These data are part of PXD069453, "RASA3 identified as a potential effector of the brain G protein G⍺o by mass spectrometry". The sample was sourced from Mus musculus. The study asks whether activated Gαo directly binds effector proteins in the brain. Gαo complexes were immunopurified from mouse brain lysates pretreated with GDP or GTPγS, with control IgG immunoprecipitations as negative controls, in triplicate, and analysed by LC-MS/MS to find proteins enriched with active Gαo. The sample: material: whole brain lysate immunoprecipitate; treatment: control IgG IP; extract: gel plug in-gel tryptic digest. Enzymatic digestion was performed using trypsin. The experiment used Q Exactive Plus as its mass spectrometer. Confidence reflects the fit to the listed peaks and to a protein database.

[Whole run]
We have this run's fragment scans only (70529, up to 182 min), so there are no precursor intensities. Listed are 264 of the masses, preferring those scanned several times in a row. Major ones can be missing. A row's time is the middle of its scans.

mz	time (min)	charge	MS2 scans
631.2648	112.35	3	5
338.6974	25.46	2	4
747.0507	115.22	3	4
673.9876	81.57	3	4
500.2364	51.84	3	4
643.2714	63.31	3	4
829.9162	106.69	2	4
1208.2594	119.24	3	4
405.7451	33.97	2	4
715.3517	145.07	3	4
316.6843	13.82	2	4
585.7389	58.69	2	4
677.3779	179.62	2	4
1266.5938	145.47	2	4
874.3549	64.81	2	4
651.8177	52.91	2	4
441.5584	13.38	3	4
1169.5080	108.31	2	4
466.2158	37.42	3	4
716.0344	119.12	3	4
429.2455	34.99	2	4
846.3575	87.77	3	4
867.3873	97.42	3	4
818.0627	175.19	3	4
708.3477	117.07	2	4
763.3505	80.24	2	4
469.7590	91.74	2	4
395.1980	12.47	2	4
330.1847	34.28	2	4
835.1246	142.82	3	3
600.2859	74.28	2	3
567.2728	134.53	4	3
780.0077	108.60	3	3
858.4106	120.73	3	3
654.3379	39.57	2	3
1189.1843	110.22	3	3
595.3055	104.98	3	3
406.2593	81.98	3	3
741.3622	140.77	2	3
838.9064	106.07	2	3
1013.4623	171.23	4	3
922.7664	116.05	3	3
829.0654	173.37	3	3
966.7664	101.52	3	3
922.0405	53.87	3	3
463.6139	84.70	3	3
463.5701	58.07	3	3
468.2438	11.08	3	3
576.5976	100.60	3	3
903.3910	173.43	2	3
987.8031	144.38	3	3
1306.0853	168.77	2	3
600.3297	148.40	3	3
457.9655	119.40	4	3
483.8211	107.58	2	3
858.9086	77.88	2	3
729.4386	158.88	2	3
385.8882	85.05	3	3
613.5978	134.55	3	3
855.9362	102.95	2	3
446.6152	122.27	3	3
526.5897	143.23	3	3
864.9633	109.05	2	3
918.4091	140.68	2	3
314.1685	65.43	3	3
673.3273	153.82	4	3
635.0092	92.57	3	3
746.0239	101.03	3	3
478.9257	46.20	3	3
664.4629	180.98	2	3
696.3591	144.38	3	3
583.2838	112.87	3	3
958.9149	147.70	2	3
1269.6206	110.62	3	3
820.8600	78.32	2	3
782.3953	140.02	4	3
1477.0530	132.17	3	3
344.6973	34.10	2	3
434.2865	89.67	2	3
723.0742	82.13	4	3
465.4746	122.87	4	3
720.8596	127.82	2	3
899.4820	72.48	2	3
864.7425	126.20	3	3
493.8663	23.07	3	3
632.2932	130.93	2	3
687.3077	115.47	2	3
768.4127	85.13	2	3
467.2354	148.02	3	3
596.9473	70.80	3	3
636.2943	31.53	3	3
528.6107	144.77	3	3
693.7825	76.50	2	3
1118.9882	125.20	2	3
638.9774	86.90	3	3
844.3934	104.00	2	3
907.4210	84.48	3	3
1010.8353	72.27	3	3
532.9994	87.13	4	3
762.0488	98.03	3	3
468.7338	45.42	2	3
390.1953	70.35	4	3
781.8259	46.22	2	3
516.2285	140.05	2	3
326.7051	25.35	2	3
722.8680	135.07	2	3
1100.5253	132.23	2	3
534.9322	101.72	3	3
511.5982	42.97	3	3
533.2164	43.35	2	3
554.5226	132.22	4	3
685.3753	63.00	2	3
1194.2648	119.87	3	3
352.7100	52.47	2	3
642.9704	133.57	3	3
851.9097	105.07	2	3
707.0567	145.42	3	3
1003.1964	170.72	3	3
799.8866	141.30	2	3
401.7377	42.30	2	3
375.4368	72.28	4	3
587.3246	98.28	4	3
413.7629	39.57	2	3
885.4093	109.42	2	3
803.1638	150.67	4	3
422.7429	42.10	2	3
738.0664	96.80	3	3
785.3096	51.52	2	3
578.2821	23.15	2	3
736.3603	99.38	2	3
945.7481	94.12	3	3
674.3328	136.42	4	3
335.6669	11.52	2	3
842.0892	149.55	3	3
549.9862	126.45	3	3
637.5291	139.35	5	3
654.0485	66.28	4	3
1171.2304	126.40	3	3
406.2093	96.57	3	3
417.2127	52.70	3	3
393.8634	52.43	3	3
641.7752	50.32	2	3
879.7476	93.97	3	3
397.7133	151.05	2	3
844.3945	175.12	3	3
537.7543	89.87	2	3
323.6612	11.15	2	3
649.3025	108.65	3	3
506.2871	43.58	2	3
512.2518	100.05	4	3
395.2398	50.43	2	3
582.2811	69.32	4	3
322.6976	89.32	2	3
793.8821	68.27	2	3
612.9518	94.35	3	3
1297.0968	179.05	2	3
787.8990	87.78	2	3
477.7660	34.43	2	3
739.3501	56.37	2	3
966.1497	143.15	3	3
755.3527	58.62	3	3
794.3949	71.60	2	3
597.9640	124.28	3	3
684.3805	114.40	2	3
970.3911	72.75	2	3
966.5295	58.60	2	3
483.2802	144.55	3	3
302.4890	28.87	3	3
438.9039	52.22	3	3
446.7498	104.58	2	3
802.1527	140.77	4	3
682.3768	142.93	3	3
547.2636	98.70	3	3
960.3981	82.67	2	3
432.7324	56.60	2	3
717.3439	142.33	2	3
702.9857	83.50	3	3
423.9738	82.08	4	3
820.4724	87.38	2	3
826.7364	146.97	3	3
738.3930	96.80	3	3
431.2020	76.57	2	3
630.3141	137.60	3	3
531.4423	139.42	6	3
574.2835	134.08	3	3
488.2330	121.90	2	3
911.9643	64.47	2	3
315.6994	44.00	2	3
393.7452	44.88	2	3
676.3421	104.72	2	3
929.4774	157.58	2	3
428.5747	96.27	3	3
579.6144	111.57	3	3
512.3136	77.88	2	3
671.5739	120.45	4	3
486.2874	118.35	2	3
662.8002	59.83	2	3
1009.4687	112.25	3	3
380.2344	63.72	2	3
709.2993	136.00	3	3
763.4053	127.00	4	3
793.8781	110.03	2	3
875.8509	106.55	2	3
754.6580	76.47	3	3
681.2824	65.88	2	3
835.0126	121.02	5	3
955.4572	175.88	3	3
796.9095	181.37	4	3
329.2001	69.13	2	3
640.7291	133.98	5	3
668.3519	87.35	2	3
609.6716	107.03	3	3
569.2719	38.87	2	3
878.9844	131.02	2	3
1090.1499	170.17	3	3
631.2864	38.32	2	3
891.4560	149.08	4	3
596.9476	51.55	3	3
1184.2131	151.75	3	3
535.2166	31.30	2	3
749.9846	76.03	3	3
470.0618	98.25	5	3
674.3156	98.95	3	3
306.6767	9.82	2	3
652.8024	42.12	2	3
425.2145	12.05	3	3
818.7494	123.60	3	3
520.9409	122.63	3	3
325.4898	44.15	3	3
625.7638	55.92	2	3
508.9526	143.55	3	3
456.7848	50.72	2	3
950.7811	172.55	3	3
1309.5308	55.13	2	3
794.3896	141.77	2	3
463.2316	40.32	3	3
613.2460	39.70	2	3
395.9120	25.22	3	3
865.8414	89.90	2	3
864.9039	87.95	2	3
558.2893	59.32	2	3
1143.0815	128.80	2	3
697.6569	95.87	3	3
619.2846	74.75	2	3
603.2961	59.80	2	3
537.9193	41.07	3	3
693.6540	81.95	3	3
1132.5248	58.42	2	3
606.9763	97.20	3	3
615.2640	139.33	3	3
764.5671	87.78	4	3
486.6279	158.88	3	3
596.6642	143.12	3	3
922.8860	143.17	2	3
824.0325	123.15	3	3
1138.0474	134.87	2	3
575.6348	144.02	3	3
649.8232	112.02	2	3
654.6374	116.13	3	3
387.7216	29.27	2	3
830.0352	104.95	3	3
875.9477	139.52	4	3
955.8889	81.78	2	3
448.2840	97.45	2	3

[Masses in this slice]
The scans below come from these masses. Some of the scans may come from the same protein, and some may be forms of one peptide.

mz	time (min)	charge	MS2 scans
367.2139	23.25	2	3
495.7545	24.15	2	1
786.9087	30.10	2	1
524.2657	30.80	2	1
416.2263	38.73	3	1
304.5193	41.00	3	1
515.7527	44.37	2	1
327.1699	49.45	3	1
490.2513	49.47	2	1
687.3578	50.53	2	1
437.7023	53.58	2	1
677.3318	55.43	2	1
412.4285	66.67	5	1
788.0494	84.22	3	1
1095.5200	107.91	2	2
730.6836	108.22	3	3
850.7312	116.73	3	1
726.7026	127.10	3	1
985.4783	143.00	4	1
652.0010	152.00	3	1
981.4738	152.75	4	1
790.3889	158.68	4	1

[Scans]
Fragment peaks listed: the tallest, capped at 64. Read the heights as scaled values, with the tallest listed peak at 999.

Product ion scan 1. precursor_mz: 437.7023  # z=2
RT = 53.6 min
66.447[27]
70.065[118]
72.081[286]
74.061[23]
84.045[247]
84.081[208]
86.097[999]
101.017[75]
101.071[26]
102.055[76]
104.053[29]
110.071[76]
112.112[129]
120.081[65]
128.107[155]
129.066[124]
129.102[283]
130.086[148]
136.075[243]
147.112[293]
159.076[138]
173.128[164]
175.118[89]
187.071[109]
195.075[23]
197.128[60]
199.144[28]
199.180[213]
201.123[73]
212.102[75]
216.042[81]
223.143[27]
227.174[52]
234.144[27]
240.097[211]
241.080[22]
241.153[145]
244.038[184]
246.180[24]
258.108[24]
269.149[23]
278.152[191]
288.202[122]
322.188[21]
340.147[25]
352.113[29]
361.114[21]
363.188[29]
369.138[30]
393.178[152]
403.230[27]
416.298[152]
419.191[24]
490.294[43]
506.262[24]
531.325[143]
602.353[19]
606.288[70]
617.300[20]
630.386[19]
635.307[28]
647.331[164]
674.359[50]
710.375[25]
Candidate peptides:
1) [Gln->pyro-Glu]-QQEIDMK 99%
Identified fragments:
84.045	a1
84.081	immonium K-NH3
86.097	immonium L/I
101.071	immonium Q
102.055	immonium E
104.053	immonium M
129.102	y1-H2O
130.086	y1-NH3
147.112	y1
212.102	a2
240.097	b2
278.152	y2
352.113	b3-NH3
369.138	b3
393.178	y3
506.262	y4
617.300	y5-H2O
635.307	y5

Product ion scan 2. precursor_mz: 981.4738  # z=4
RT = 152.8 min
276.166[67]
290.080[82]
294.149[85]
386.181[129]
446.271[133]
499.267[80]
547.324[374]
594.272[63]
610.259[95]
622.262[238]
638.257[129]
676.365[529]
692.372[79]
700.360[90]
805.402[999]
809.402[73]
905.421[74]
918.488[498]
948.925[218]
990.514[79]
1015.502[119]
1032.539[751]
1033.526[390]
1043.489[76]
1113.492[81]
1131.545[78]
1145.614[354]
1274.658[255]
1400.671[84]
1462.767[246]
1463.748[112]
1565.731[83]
Candidate peptides:
1) QMELHPDKPPILLVAGKDDMEMC[Carbamidomethyl]ELNLEETGLTR 90%
Identified fragments:
276.166	y2
290.080	internal-C[Carbamidomethyl]E
446.271	y4
547.324	y5
622.262	b5-NH3
676.365	y6
805.402	y7
918.488	y8
1015.502	y9-NH3
1032.539	y9
1145.614	y10
1274.658	y11
1565.731	y13

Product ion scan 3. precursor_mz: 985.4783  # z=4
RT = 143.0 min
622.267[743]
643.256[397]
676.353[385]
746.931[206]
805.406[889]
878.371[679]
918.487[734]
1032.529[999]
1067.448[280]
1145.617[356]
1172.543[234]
Candidate peptides:
1) QMELHPDKPPILLVAGKDDMEM[Oxidation]C[Carbamidomethyl]ELNLEETGLTR 25%
2) QM[Oxidation]ELHPDKPPILLVAGKDDMEMC[Carbamidomethyl]ELNLEETGLTR 20%
3) QMELHPDKPPILLVAGKDDM[Oxidation]EMC[Carbamidomethyl]ELNLEETGLTR 15%
Identified fragments, taking the likeliest candidate:
622.267	b5-NH3
676.353	y6
805.406	y7
918.487	y8
1032.529	y9
1145.617	y10

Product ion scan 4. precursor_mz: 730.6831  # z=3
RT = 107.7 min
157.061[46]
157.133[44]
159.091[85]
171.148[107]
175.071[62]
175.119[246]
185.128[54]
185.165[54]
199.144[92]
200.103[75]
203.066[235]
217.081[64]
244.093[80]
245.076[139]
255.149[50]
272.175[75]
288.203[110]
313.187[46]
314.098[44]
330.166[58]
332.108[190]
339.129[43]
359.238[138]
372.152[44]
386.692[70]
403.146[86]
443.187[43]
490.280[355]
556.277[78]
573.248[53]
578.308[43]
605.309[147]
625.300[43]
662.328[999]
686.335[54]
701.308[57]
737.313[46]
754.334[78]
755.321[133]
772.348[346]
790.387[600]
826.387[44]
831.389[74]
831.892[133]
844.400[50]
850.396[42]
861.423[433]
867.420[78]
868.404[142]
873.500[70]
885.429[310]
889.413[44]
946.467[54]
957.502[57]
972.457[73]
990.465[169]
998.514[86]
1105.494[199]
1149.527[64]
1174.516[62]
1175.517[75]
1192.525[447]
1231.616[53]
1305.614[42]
Candidate peptides:
1) IAQNESELISDEAQGDMALR 99%
Identified fragments:
157.133	a2
175.071	internal-SD-CO
175.119	y1
185.128	b2
200.103	internal-AQ
203.066	internal-SD
217.081	internal-ES
244.093	internal-NE
245.076	internal-DE
288.203	y2
313.187	b3
314.098	internal-SDE-H2O
330.166	internal-SEL
332.108	internal-SDE
359.238	y3
372.152	internal-QNE
386.692	y7-H2O(2+)
403.146	internal-SDEA
443.187	internal-AQNE
490.280	y4
556.277	b5
605.309	y5
625.300	b6-H2O
662.328	y6
754.334	b7-H2O
755.321	b7-NH3
772.348	b7
790.387	y7
844.400	y8-NH3
861.423	y8
867.420	b8-H2O
868.404	b8-NH3
885.429	b8
972.457	y9-H2O
990.465	y9
998.514	b9
1105.494	y10
1174.516	y11-H2O
1175.517	y11-H2O iso1
1192.525	y11
1305.614	y12

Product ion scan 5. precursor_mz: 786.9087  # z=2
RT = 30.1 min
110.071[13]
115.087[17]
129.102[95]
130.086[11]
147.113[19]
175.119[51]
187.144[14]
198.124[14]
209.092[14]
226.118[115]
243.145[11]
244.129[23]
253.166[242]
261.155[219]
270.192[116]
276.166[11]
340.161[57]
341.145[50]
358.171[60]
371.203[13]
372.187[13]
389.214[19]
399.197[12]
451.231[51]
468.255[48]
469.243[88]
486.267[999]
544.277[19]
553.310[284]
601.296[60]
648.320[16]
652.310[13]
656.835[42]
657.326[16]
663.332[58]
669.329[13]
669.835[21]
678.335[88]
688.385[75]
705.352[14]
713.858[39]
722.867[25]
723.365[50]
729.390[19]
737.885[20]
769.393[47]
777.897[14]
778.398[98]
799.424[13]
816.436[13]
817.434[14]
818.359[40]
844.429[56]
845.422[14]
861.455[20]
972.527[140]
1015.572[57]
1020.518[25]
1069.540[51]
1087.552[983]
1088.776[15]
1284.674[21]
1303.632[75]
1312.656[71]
Candidate peptides:
1) IRPADQYKDPQNK 99%
Identified fragments:
129.102	y1-H2O
130.086	y1-NH3
147.113	y1
198.124	internal-PQ-CO
226.118	internal-PQ
243.145	y2-H2O
244.129	y2-NH3
253.166	b2-NH3
261.155	y2
270.192	b2
340.161	internal-PQN
341.145	internal-DPQ
371.203	y3-H2O
372.187	y3-NH3
389.214	y3
468.255	y4-H2O
469.243	y4-NH3
486.267	y4
544.277	b9(2+)
553.310	b5
601.296	y5
648.320	b11-NH3(2+)
652.310	y11(2+)
656.835	b11(2+)
713.858	b12(2+)
729.390	y6
777.897	parent-H2O(2+)
778.398	parent-NH3(2+)
816.436	a7
817.434	a7 iso1
844.429	b7
972.527	b8
1020.518	y8
1069.540	b9-H2O
1087.552	b9
1284.674	a11
1303.632	y11
1312.656	b11

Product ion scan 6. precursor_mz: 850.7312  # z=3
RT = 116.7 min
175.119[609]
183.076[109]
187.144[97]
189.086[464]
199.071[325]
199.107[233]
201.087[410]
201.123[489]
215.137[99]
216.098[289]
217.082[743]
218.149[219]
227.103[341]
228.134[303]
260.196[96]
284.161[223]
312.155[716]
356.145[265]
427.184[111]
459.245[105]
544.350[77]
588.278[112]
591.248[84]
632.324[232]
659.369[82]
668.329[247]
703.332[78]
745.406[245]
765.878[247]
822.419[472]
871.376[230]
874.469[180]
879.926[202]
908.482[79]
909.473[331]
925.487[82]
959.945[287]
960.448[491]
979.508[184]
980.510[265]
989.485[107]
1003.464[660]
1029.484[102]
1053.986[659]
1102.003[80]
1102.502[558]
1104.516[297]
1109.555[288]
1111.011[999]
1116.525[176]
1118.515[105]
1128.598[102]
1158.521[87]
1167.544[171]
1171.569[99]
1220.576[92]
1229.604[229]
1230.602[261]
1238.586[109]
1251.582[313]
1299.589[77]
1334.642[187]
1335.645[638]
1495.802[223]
Candidate peptides:
1) DTINTSC[Carbamidomethyl]DIELLAAC[Carbamidomethyl]REEFHR 99%
Identified fragments:
175.119	y1
187.144	internal-TI-CO
189.086	a2
199.071	b2-H2O
215.137	internal-TI
216.098	internal-NT
217.082	b2
228.134	internal-IN
312.155	b3-H2O
427.184	b4-NH3
459.245	y3
765.878	y12(2+)
822.419	y13(2+)
879.926	y14(2+)
959.945	y15(2+)
960.448	y15(2+) iso1
1003.464	y16(2+)
1053.986	y17(2+)
1102.003	y18-H2O(2+)
1102.502	y18-NH3(2+)
1111.011	y18(2+)
1158.521	y9-NH3
1167.544	y19(2+)

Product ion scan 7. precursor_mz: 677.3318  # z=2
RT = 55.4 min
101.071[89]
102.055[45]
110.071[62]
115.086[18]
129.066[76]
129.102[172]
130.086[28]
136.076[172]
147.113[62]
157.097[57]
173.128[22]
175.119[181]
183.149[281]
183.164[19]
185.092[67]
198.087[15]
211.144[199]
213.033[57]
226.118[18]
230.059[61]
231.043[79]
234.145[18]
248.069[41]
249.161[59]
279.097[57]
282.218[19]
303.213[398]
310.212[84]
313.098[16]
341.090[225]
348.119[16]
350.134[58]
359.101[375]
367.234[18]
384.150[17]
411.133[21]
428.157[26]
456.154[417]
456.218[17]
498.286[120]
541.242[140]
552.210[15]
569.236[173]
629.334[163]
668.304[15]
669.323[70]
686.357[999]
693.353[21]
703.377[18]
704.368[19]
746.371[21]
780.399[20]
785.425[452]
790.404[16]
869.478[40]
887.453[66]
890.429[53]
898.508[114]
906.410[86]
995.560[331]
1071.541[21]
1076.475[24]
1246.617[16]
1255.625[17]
Candidate peptides:
1) C[Pyro-carbamidomethyl]SQPLVGPNDKR 75%
Identified fragments:
101.071	immonium Q
129.102	internal-VG-CO
157.097	internal-VG
175.119	y1
183.149	internal-PL-CO
211.144	internal-PL
213.033	b2-H2O
226.118	internal-QP
231.043	b2
303.213	y2
310.212	internal-PLV
341.090	b3-H2O
359.101	b3
367.234	internal-PLVG
384.150	internal-GPND
428.157	a4
456.154	b4
498.286	y9(2+)
541.242	a5
552.210	b5-NH3
569.236	b5
629.334	y5
668.304	b6
669.323	y6-NH3
686.357	y6
785.425	y7
898.508	y8
995.560	y9

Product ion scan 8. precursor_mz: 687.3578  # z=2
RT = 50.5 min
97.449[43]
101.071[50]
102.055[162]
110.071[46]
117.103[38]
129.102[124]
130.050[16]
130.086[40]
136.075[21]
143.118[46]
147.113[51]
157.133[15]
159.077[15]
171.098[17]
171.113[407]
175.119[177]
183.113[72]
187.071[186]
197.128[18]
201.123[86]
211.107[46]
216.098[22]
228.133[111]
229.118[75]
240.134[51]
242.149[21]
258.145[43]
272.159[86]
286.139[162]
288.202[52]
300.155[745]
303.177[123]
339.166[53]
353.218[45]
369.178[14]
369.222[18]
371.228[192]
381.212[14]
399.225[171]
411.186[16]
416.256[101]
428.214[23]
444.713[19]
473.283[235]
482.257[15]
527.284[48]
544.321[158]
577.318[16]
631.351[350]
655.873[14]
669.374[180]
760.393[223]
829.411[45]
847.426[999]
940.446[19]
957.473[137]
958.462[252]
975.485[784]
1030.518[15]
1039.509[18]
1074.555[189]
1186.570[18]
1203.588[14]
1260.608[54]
Candidate peptides:
1) LGEVQSESAGIQR 99%
Identified fragments:
101.071	immonium Q
102.055	immonium E
143.118	a2
159.077	internal-SA
171.113	b2
175.119	y1
187.071	internal-GE
201.123	internal-EV-CO
211.107	internal-EV-H2O
216.098	internal-QS
228.133	internal-VQ
229.118	internal-EV
242.149	internal-IQ
272.159	a3
286.139	internal-GEV
300.155	b3
303.177	y2
371.228	a4
381.212	b4-H2O
399.225	b4
473.283	y4
527.284	b5
544.321	y5
631.351	y6
760.393	y7
829.411	y8-H2O
847.426	y8
957.473	y9-H2O
975.485	y9
1074.555	y10
1186.570	y11-NH3
1203.588	y11
1260.608	y12

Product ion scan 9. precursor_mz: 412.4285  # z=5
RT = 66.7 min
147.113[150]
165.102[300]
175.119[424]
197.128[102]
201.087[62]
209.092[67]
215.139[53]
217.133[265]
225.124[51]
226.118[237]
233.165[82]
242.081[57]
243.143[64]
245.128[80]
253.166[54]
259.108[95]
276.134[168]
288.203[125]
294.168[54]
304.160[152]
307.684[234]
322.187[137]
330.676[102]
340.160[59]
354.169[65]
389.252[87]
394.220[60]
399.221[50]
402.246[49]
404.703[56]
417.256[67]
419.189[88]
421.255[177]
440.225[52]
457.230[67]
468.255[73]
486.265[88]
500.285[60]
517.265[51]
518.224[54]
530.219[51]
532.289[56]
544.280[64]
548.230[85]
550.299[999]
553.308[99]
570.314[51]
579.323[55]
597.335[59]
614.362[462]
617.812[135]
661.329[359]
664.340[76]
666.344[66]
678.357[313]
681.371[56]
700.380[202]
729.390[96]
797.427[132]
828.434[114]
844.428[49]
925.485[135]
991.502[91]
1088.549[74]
Candidate peptides:
1) IPFIRPADQYKDPQNKK 85%
Identified fragments:
147.113	y1
307.684	y5(2+)
389.252	y3
500.285	y4-NH3
597.335	y5-NH3
614.362	y5
729.390	y6

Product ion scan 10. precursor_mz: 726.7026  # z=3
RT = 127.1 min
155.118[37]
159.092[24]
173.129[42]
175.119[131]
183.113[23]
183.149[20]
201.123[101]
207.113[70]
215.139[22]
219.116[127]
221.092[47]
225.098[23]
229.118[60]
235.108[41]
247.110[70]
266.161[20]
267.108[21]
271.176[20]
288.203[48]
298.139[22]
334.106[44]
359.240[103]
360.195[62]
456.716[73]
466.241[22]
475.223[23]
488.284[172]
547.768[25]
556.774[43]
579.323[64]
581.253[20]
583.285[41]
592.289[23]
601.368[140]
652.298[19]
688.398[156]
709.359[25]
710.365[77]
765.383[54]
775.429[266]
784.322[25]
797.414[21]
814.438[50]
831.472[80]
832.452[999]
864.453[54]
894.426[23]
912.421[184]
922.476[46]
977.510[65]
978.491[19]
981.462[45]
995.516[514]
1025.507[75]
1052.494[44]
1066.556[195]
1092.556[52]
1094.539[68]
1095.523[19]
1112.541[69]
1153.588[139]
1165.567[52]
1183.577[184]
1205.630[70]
Candidate peptides: none found

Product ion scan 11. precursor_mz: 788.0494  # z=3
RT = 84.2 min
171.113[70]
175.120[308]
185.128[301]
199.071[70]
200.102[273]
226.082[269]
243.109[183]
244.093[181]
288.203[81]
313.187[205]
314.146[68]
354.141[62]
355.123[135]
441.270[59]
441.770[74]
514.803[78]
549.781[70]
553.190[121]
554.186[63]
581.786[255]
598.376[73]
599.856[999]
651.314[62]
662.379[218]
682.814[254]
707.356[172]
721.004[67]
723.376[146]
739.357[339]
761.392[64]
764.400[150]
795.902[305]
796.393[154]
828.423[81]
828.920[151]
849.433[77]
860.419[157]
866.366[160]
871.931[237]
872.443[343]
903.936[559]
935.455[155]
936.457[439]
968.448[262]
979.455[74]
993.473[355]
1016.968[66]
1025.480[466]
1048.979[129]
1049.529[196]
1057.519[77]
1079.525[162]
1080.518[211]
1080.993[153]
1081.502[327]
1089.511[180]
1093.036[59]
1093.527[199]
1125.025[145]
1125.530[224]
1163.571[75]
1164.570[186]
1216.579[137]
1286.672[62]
Compared with scan 4, this peptide measures about 172.10 Da heavier. Shared peaks include scan 4's b2, b3 and y1. Moved by the same mass: scan 4's y4 to 662.379 (y5 here).
Candidate peptides:
1) IAQNESELISDEAQGDM[Oxidation]ALRR 99%
Identified fragments:
175.120	y1
185.128	b2
313.187	b3
314.146	internal-AQN
581.786	y10(2+)
598.376	y5-CH4SO
662.379	y5
682.814	y12(2+)
707.356	y13-CH4SO(2+)
739.357	y13(2+)
795.902	y14(2+)
828.423	y15-CH4SO(2+)
828.920	y15-CH4SO(2+) iso1
860.419	y15(2+)
871.931	y16-CH4SO(2+)
903.936	y16(2+)
936.457	y17-CH4SO(2+)
968.448	y17(2+)
1016.968	y18-NH3(2+)
1025.480	y18(2+)
1080.993	y19-NH3(2+)
1081.502	y19-NH3(2+) iso1
1089.511	y19(2+)
1125.025	y20(2+)
1125.530	y20(2+) iso1

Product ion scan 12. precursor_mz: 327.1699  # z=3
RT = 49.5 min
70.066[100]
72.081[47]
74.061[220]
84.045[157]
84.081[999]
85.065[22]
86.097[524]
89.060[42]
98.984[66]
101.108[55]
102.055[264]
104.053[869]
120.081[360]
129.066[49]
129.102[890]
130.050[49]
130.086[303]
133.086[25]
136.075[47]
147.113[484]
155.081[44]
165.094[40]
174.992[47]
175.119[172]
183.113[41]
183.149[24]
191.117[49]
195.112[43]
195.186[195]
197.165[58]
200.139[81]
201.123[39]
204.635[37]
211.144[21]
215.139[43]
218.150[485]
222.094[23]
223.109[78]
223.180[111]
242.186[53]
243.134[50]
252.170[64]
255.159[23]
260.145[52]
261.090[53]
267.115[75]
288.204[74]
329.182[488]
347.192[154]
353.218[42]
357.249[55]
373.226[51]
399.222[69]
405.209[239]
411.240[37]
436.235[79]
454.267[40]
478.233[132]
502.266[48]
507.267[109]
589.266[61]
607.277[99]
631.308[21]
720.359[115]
Candidate peptides:
1) MKLEMEAK 99%
Identified fragments:
74.061	y1(2+)
84.045	immonium E-H2O
84.081	immonium K-NH3
86.097	immonium L/I
101.108	immonium K
102.055	immonium E
104.053	immonium M
129.102	y1-H2O
130.086	y1-NH3
147.113	y1
165.094	y3-H2O(2+)
200.139	y2-H2O
201.123	y2-NH3
215.139	internal-LE-CO
218.150	y2
242.186	internal-KL
243.134	internal-LE
260.145	b2
261.090	internal-EM
329.182	y3-H2O
347.192	y3
373.226	b3
478.233	y4
502.266	b4
589.266	y5-H2O
607.277	y5
720.359	y6

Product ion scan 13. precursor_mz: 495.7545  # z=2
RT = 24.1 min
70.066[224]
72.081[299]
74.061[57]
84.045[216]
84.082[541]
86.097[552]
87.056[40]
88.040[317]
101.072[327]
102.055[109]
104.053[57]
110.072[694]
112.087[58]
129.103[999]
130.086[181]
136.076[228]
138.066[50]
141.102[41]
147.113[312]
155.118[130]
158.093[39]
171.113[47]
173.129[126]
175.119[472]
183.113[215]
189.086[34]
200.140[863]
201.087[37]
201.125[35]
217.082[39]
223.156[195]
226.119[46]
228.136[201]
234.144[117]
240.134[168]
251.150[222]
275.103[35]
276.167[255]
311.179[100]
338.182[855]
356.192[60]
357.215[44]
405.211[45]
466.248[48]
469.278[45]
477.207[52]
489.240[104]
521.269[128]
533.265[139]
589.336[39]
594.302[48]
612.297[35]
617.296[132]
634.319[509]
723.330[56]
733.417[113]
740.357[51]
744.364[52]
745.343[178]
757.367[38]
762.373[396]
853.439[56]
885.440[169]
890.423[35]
Candidate peptides:
1) HLQTNYSK 95%
Identified fragments:
74.061	immonium T
84.045	immonium Q-NH3
84.082	immonium K-NH3
86.097	immonium L/I
87.056	immonium N
101.072	immonium Q
110.072	immonium H
129.103	y1-H2O
130.086	y1-NH3
136.076	immonium Y
147.113	y1
223.156	a2
234.144	y2
251.150	b2
594.302	b5
612.297	y5
723.330	y6-NH3
740.357	y6
757.367	b6
853.439	y7
Likely interfering peptide: NLQTQETR (2+, m/z 495.25): y1 175.119, b2 228.136, y2 276.167, b3 356.192, y3 405.211, y4 533.265, y5 634.319, y6 762.373

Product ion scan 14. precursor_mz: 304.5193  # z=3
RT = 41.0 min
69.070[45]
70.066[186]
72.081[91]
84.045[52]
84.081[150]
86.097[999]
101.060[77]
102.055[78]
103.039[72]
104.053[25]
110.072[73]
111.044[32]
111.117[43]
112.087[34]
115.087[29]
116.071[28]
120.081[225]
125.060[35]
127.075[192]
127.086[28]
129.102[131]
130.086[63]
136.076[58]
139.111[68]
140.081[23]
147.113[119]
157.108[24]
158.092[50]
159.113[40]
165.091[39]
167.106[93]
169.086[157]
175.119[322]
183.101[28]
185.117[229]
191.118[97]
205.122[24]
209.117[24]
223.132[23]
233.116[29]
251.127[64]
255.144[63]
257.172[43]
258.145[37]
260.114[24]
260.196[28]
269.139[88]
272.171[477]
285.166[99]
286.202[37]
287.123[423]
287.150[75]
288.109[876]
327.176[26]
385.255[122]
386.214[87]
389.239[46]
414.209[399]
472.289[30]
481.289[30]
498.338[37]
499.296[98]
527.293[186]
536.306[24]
Candidate peptides:
1) RGAEILPR 99%
Identified fragments:
70.066	immonium P
84.045	immonium E-H2O
86.097	immonium L/I
102.055	immonium E
112.087	immonium R-NH3
157.108	y1-H2O
158.092	y1-NH3
175.119	y1
255.144	y2-NH3
257.172	a3
272.171	y2
285.166	b3
385.255	y3
386.214	a4
414.209	b4
498.338	y4
499.296	a5
527.293	b5

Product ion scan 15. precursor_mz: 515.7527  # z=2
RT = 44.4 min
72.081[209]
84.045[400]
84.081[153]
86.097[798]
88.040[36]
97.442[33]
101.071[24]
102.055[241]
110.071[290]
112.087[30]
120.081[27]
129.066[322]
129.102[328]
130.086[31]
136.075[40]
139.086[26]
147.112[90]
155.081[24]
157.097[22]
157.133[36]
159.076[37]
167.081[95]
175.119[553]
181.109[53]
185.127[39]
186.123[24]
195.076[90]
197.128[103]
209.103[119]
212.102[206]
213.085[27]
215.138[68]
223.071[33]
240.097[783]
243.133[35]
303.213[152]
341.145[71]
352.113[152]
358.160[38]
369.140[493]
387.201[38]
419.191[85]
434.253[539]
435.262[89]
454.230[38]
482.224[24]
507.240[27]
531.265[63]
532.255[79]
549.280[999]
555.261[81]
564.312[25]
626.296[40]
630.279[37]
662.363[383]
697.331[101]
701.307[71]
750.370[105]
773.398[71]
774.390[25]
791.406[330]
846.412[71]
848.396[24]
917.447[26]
Relative to scan 1, this peptide measures about 156.10 Da heavier. Shared peaks include that scan's b2 and b3. Moved by the same mass: that scan's y1 to 303.213 (y2 here), y2 to 434.253 (y3 here), y3 to 549.280 (y4 here), y4 to 662.363 (y5 here), y5 to 791.406 (y6 here).
Candidate peptides:
1) [Gln->pyro-Glu]-QQEIDMKR 99%
Identified fragments:
84.045	a1
84.081	immonium K-NH3
86.097	immonium L/I
88.040	immonium D
101.071	immonium Q
102.055	immonium E
112.087	immonium R-NH3
175.119	y1
212.102	a2
215.138	internal-EI-CO
223.071	b2-NH3
240.097	b2
243.133	internal-EI
303.213	y2
341.145	a3
352.113	b3-NH3
358.160	internal-EID
369.140	b3
387.201	y6-H2O(2+)
434.253	y3
454.230	a4
482.224	b4
507.240	parent-NH3(2+)
531.265	y4-H2O
532.255	y4-NH3
549.280	y4
662.363	y5
773.398	y6-H2O
791.406	y6

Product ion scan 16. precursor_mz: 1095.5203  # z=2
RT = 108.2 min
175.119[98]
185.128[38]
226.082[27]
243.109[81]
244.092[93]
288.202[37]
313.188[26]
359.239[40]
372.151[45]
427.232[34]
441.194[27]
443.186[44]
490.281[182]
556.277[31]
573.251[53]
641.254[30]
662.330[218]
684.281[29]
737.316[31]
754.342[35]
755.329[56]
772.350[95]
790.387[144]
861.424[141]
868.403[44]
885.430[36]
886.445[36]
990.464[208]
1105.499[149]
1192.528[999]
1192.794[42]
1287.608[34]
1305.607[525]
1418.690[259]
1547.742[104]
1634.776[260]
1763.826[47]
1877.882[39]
The same neutral mass as scan 4, at another charge. The peaks in common include that scan's y4, y6, y7, y8, y9, y10, y11 and y12.
Candidate peptides:
1) IAQNESELISDEAQGDMALR 99%
Identified fragments:
175.119	y1
185.128	b2
226.082	internal-NE-H2O
243.109	internal-QN
244.092	internal-NE
288.202	y2
313.188	b3
359.239	y3
372.151	internal-QNE
427.232	b4
443.186	internal-AQNE
490.281	y4
556.277	b5
662.330	y6
754.342	b7-H2O
755.329	b7-NH3
772.350	b7
790.387	y7
861.424	y8
868.403	b8-NH3
885.430	b8
990.464	y9
1105.499	y10
1192.528	y11
1287.608	y12-H2O
1305.607	y12
1418.690	y13
1547.742	y14
1634.776	y15
1763.826	y16
1877.882	y17

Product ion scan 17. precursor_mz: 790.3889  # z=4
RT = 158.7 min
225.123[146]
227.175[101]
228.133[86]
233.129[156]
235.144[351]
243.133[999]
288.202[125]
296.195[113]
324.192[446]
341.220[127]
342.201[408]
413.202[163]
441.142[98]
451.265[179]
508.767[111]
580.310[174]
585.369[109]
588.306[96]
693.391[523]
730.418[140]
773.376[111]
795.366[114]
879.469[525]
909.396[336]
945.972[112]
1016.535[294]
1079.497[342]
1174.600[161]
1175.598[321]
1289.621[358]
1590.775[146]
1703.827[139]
Candidate peptides:
1) EIVYPSIDESHWLSNVDGTHWLEYIR 90%
Identified fragments:
225.123	b2-H2O
243.133	b2
288.202	y2
324.192	b3-H2O
342.201	b3
413.202	internal-PSID
451.265	y3
508.767	y7(2+)
580.310	y4
693.391	y5
879.469	y6
1016.535	y7
1174.600	y9
1289.621	y10

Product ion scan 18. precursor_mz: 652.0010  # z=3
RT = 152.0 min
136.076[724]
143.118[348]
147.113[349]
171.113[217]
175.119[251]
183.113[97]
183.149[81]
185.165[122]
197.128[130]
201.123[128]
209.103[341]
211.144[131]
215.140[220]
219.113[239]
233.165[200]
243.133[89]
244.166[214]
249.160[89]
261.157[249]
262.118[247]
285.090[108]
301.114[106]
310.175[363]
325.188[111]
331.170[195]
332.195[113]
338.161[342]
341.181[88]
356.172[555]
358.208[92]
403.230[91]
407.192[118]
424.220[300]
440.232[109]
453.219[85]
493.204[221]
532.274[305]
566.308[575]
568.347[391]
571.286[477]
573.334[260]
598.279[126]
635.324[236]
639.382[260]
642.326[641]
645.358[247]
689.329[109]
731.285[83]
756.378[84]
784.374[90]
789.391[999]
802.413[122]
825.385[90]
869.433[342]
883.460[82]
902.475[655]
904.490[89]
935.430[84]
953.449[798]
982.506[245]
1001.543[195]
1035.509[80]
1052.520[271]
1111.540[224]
Candidate peptides:
1) HAFPLSN[Deamidated]GQVLFAFNYK 95%
Identified fragments:
136.076	immonium Y
147.113	y1
183.113	internal-LS-H2O
183.149	internal-PL-CO
201.123	internal-LS
209.103	b2
211.144	internal-PL
219.113	internal-AF
233.165	internal-LF-CO
261.157	internal-LF
262.118	internal-FN
301.114	internal-N[Deamidated]GQ
310.175	y2
332.195	internal-LFA
338.161	b3-H2O
356.172	b3
407.192	y3-NH3
424.220	y3
453.219	b4
566.308	b5
571.286	y4
598.279	internal-PLSN[Deamidated]GQ
635.324	b6-H2O
642.326	y5
789.391	y6
825.385	b8
902.475	y7
935.430	b9-H2O
953.449	b9
1001.543	y8
1052.520	b10

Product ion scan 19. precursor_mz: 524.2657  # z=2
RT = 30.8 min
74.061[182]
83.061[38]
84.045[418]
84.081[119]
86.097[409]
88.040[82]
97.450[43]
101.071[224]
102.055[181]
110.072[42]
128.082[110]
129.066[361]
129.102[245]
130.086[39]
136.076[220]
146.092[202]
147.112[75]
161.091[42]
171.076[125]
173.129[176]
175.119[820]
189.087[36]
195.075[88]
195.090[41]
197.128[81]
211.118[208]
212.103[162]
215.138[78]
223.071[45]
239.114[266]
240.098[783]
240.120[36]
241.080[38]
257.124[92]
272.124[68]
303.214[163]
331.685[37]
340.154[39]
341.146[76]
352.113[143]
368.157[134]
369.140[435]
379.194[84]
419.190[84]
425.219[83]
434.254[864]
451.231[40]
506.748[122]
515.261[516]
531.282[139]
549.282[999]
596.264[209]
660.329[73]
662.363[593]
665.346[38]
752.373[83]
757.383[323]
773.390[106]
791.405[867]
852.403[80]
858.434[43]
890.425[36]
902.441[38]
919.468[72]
Against scan 15, the neutral mass is about 17.03 Da heavier. Shared peaks include that scan's y1, y2, y3, y4, y5 and y6. Moved by the same mass: scan 15's b2 to 257.124.
Candidate peptides:
1) QQEIDMKR 99%
Identified fragments:
84.045	immonium E-H2O
84.081	immonium K-NH3
86.097	immonium L/I
88.040	immonium D
101.071	a1
102.055	immonium E
175.119	y1
239.114	b2-H2O
240.098	b2-NH3
257.124	b2
303.214	y2
331.685	y5(2+)
368.157	b3-H2O
369.140	b3-NH3
434.254	y3
451.231	y7-H2O(2+)
515.261	parent-H2O(2+)
549.282	y4
596.264	b5-H2O
662.363	y5
773.390	y6-H2O
791.405	y6
902.441	y7-NH3
919.468	y7

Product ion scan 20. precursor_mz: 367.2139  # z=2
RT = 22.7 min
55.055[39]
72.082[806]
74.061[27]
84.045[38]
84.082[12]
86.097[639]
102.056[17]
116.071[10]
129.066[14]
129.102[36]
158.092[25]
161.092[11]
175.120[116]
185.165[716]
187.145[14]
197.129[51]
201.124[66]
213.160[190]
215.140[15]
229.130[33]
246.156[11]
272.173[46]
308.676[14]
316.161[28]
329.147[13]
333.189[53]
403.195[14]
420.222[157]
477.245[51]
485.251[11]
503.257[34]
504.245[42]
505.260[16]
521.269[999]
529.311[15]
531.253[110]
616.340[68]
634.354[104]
Candidate peptides:
1) TVLSSAR 85%
Identified fragments:
72.082	immonium V
74.061	a1
86.097	immonium L/I
158.092	y1-NH3
175.120	y1
185.165	internal-VL-CO
201.124	b2
213.160	internal-VL
229.130	y2-NH3
246.156	y2
316.161	y3-NH3
333.189	y3
403.195	y4-NH3
420.222	y4

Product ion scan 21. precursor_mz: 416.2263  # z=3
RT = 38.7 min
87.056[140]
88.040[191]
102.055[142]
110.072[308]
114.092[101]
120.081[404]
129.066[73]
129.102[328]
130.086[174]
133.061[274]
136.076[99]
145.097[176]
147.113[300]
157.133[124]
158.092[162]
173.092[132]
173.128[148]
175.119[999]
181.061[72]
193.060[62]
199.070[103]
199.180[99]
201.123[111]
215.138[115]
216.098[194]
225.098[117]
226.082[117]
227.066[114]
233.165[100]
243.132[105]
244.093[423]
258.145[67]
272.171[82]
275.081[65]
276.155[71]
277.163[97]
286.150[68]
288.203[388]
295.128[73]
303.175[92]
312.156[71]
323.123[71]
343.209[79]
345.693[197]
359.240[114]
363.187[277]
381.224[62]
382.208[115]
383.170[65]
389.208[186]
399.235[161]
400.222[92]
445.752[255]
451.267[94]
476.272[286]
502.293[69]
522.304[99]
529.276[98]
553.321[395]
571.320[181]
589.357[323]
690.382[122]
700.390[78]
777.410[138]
Candidate peptides:
1) NEILSHHLQR 99%
Identified fragments:
87.056	a1
102.055	immonium E
110.072	immonium H
158.092	y1-NH3
175.119	y1
216.098	a2
226.082	b2-H2O
227.066	b2-NH3
244.093	b2
277.163	y4(2+)
286.150	y2-NH3
303.175	y2
345.693	y5(2+)
389.208	y6(2+)
399.235	y3-NH3
445.752	y7(2+)
451.267	internal-ILSH
502.293	y8(2+)
553.321	y4
690.382	y5
777.410	y6

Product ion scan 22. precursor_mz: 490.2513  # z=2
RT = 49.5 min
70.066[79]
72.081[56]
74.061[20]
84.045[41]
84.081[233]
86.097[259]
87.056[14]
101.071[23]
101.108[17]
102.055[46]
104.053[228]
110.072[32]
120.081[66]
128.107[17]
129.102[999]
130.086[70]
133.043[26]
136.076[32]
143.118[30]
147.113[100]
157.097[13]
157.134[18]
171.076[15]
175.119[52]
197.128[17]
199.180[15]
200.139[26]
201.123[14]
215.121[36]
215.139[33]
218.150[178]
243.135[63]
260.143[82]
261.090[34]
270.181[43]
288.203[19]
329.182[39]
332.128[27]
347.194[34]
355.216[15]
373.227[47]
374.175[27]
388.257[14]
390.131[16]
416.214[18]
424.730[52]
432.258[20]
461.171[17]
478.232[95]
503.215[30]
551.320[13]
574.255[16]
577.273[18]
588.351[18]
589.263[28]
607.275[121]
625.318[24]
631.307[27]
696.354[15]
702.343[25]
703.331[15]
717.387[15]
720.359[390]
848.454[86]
The same neutral mass as scan 12, at another charge and at about the same time. Shared peaks include scan 12's b2, b3, y1, y2, y3, y4, y5 and y6.
Candidate peptides:
1) MKLEMEAK 99%
Identified fragments:
84.045	immonium E-H2O
84.081	immonium K-NH3
86.097	immonium L/I
101.108	immonium K
102.055	immonium E
104.053	immonium M
129.102	y1-H2O
130.086	y1-NH3
147.113	y1
200.139	y2-H2O
201.123	y2-NH3
215.139	internal-LE-CO
218.150	y2
243.135	internal-LE
260.143	b2
261.090	internal-EM
329.182	y3-H2O
332.128	internal-MEA
347.194	y3
355.216	b3-H2O
373.227	b3
374.175	internal-LEM
390.131	internal-EME
416.214	y7-NH3(2+)
424.730	y7(2+)
461.171	internal-EMEA
478.232	y4
503.215	internal-LEME
589.263	y5-H2O
607.275	y5
702.343	y6-H2O
703.331	y6-NH3
720.359	y6
848.454	y7

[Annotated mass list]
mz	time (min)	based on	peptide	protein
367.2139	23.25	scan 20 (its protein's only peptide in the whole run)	TVLSSAR	Ralgapa1 (rests on one peptide)
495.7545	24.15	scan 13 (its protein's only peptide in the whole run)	HLQTNYSK	Necab1 (rests on one peptide)
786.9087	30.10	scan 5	IRPADQYKDPQNK	Myo6
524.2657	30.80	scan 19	QQEIDMKR	Myo6
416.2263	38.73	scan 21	NEILSHHLQR	Plekha5
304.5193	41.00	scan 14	RGAEILPR	Myo6
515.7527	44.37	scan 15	[Gln->pyro-Glu]-QQEIDMKR	Myo6
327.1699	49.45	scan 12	MKLEMEAK	Myo6
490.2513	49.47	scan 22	MKLEMEAK	Myo6
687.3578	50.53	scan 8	LGEVQSESAGIQR	Plekha5
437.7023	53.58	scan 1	[Gln->pyro-Glu]-QQEIDMK	Myo6
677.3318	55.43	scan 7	C[Pyro-carbamidomethyl]SQPLVGPNDKR (uncertain)	Mtmr1, if the peptide is right
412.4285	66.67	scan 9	IPFIRPADQYKDPQNKK	Myo6
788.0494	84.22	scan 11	IAQNESELISDEAQGDM[Oxidation]ALRR	Myo6
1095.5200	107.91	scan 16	IAQNESELISDEAQGDMALR	Myo6
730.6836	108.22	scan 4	IAQNESELISDEAQGDMALR	Myo6
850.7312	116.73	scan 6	DTINTSC[Carbamidomethyl]DIELLAAC[Carbamidomethyl]REEFHR	Myo6
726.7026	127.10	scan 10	unknown	-
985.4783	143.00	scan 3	QMELHPDKPPILLVAGKDDMEM[Oxidation]C[Carbamidomethyl]ELNLEETGLTR (only a guess)	Myo6, if the peptide is right
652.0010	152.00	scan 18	HAFPLSN[Deamidated]GQVLFAFNYK	Mtmr1
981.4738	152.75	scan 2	QMELHPDKPPILLVAGKDDMEMC[Carbamidomethyl]ELNLEETGLTR	Myo6
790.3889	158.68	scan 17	EIVYPSIDESHWLSNVDGTHWLEYIR	Mtmr1

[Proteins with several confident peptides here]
- Scans 1, 2, 4, 5, 6, 9, 11, 12, 14, 15, 16, 19 and 22: 10 peptides of Unconventional myosin-VI (Myo6, Q64331). These scans cover residues 956-963, 1016-1036, 1064-1084, 1136-1143, 1150-1166, 1182-1215 and 1217-1224 of its 1262 residues. Scan 3 may belong here too.
- Scans 8 and 21: 2 peptides of Pleckstrin homology domain containing, family A member 5 (Plekha5, E9Q6H8). These scans cover residues 662-671 and 846-858 of its 1269 residues.
- Scans 17 and 18: 2 peptides of Phosphatidylinositol-3-phosphate phosphatase MTMR1 (Mtmr1, Q9Z2C4). These scans cover residues 207-223 and 393-418 of its 669 residues. Scan 7 may belong here too.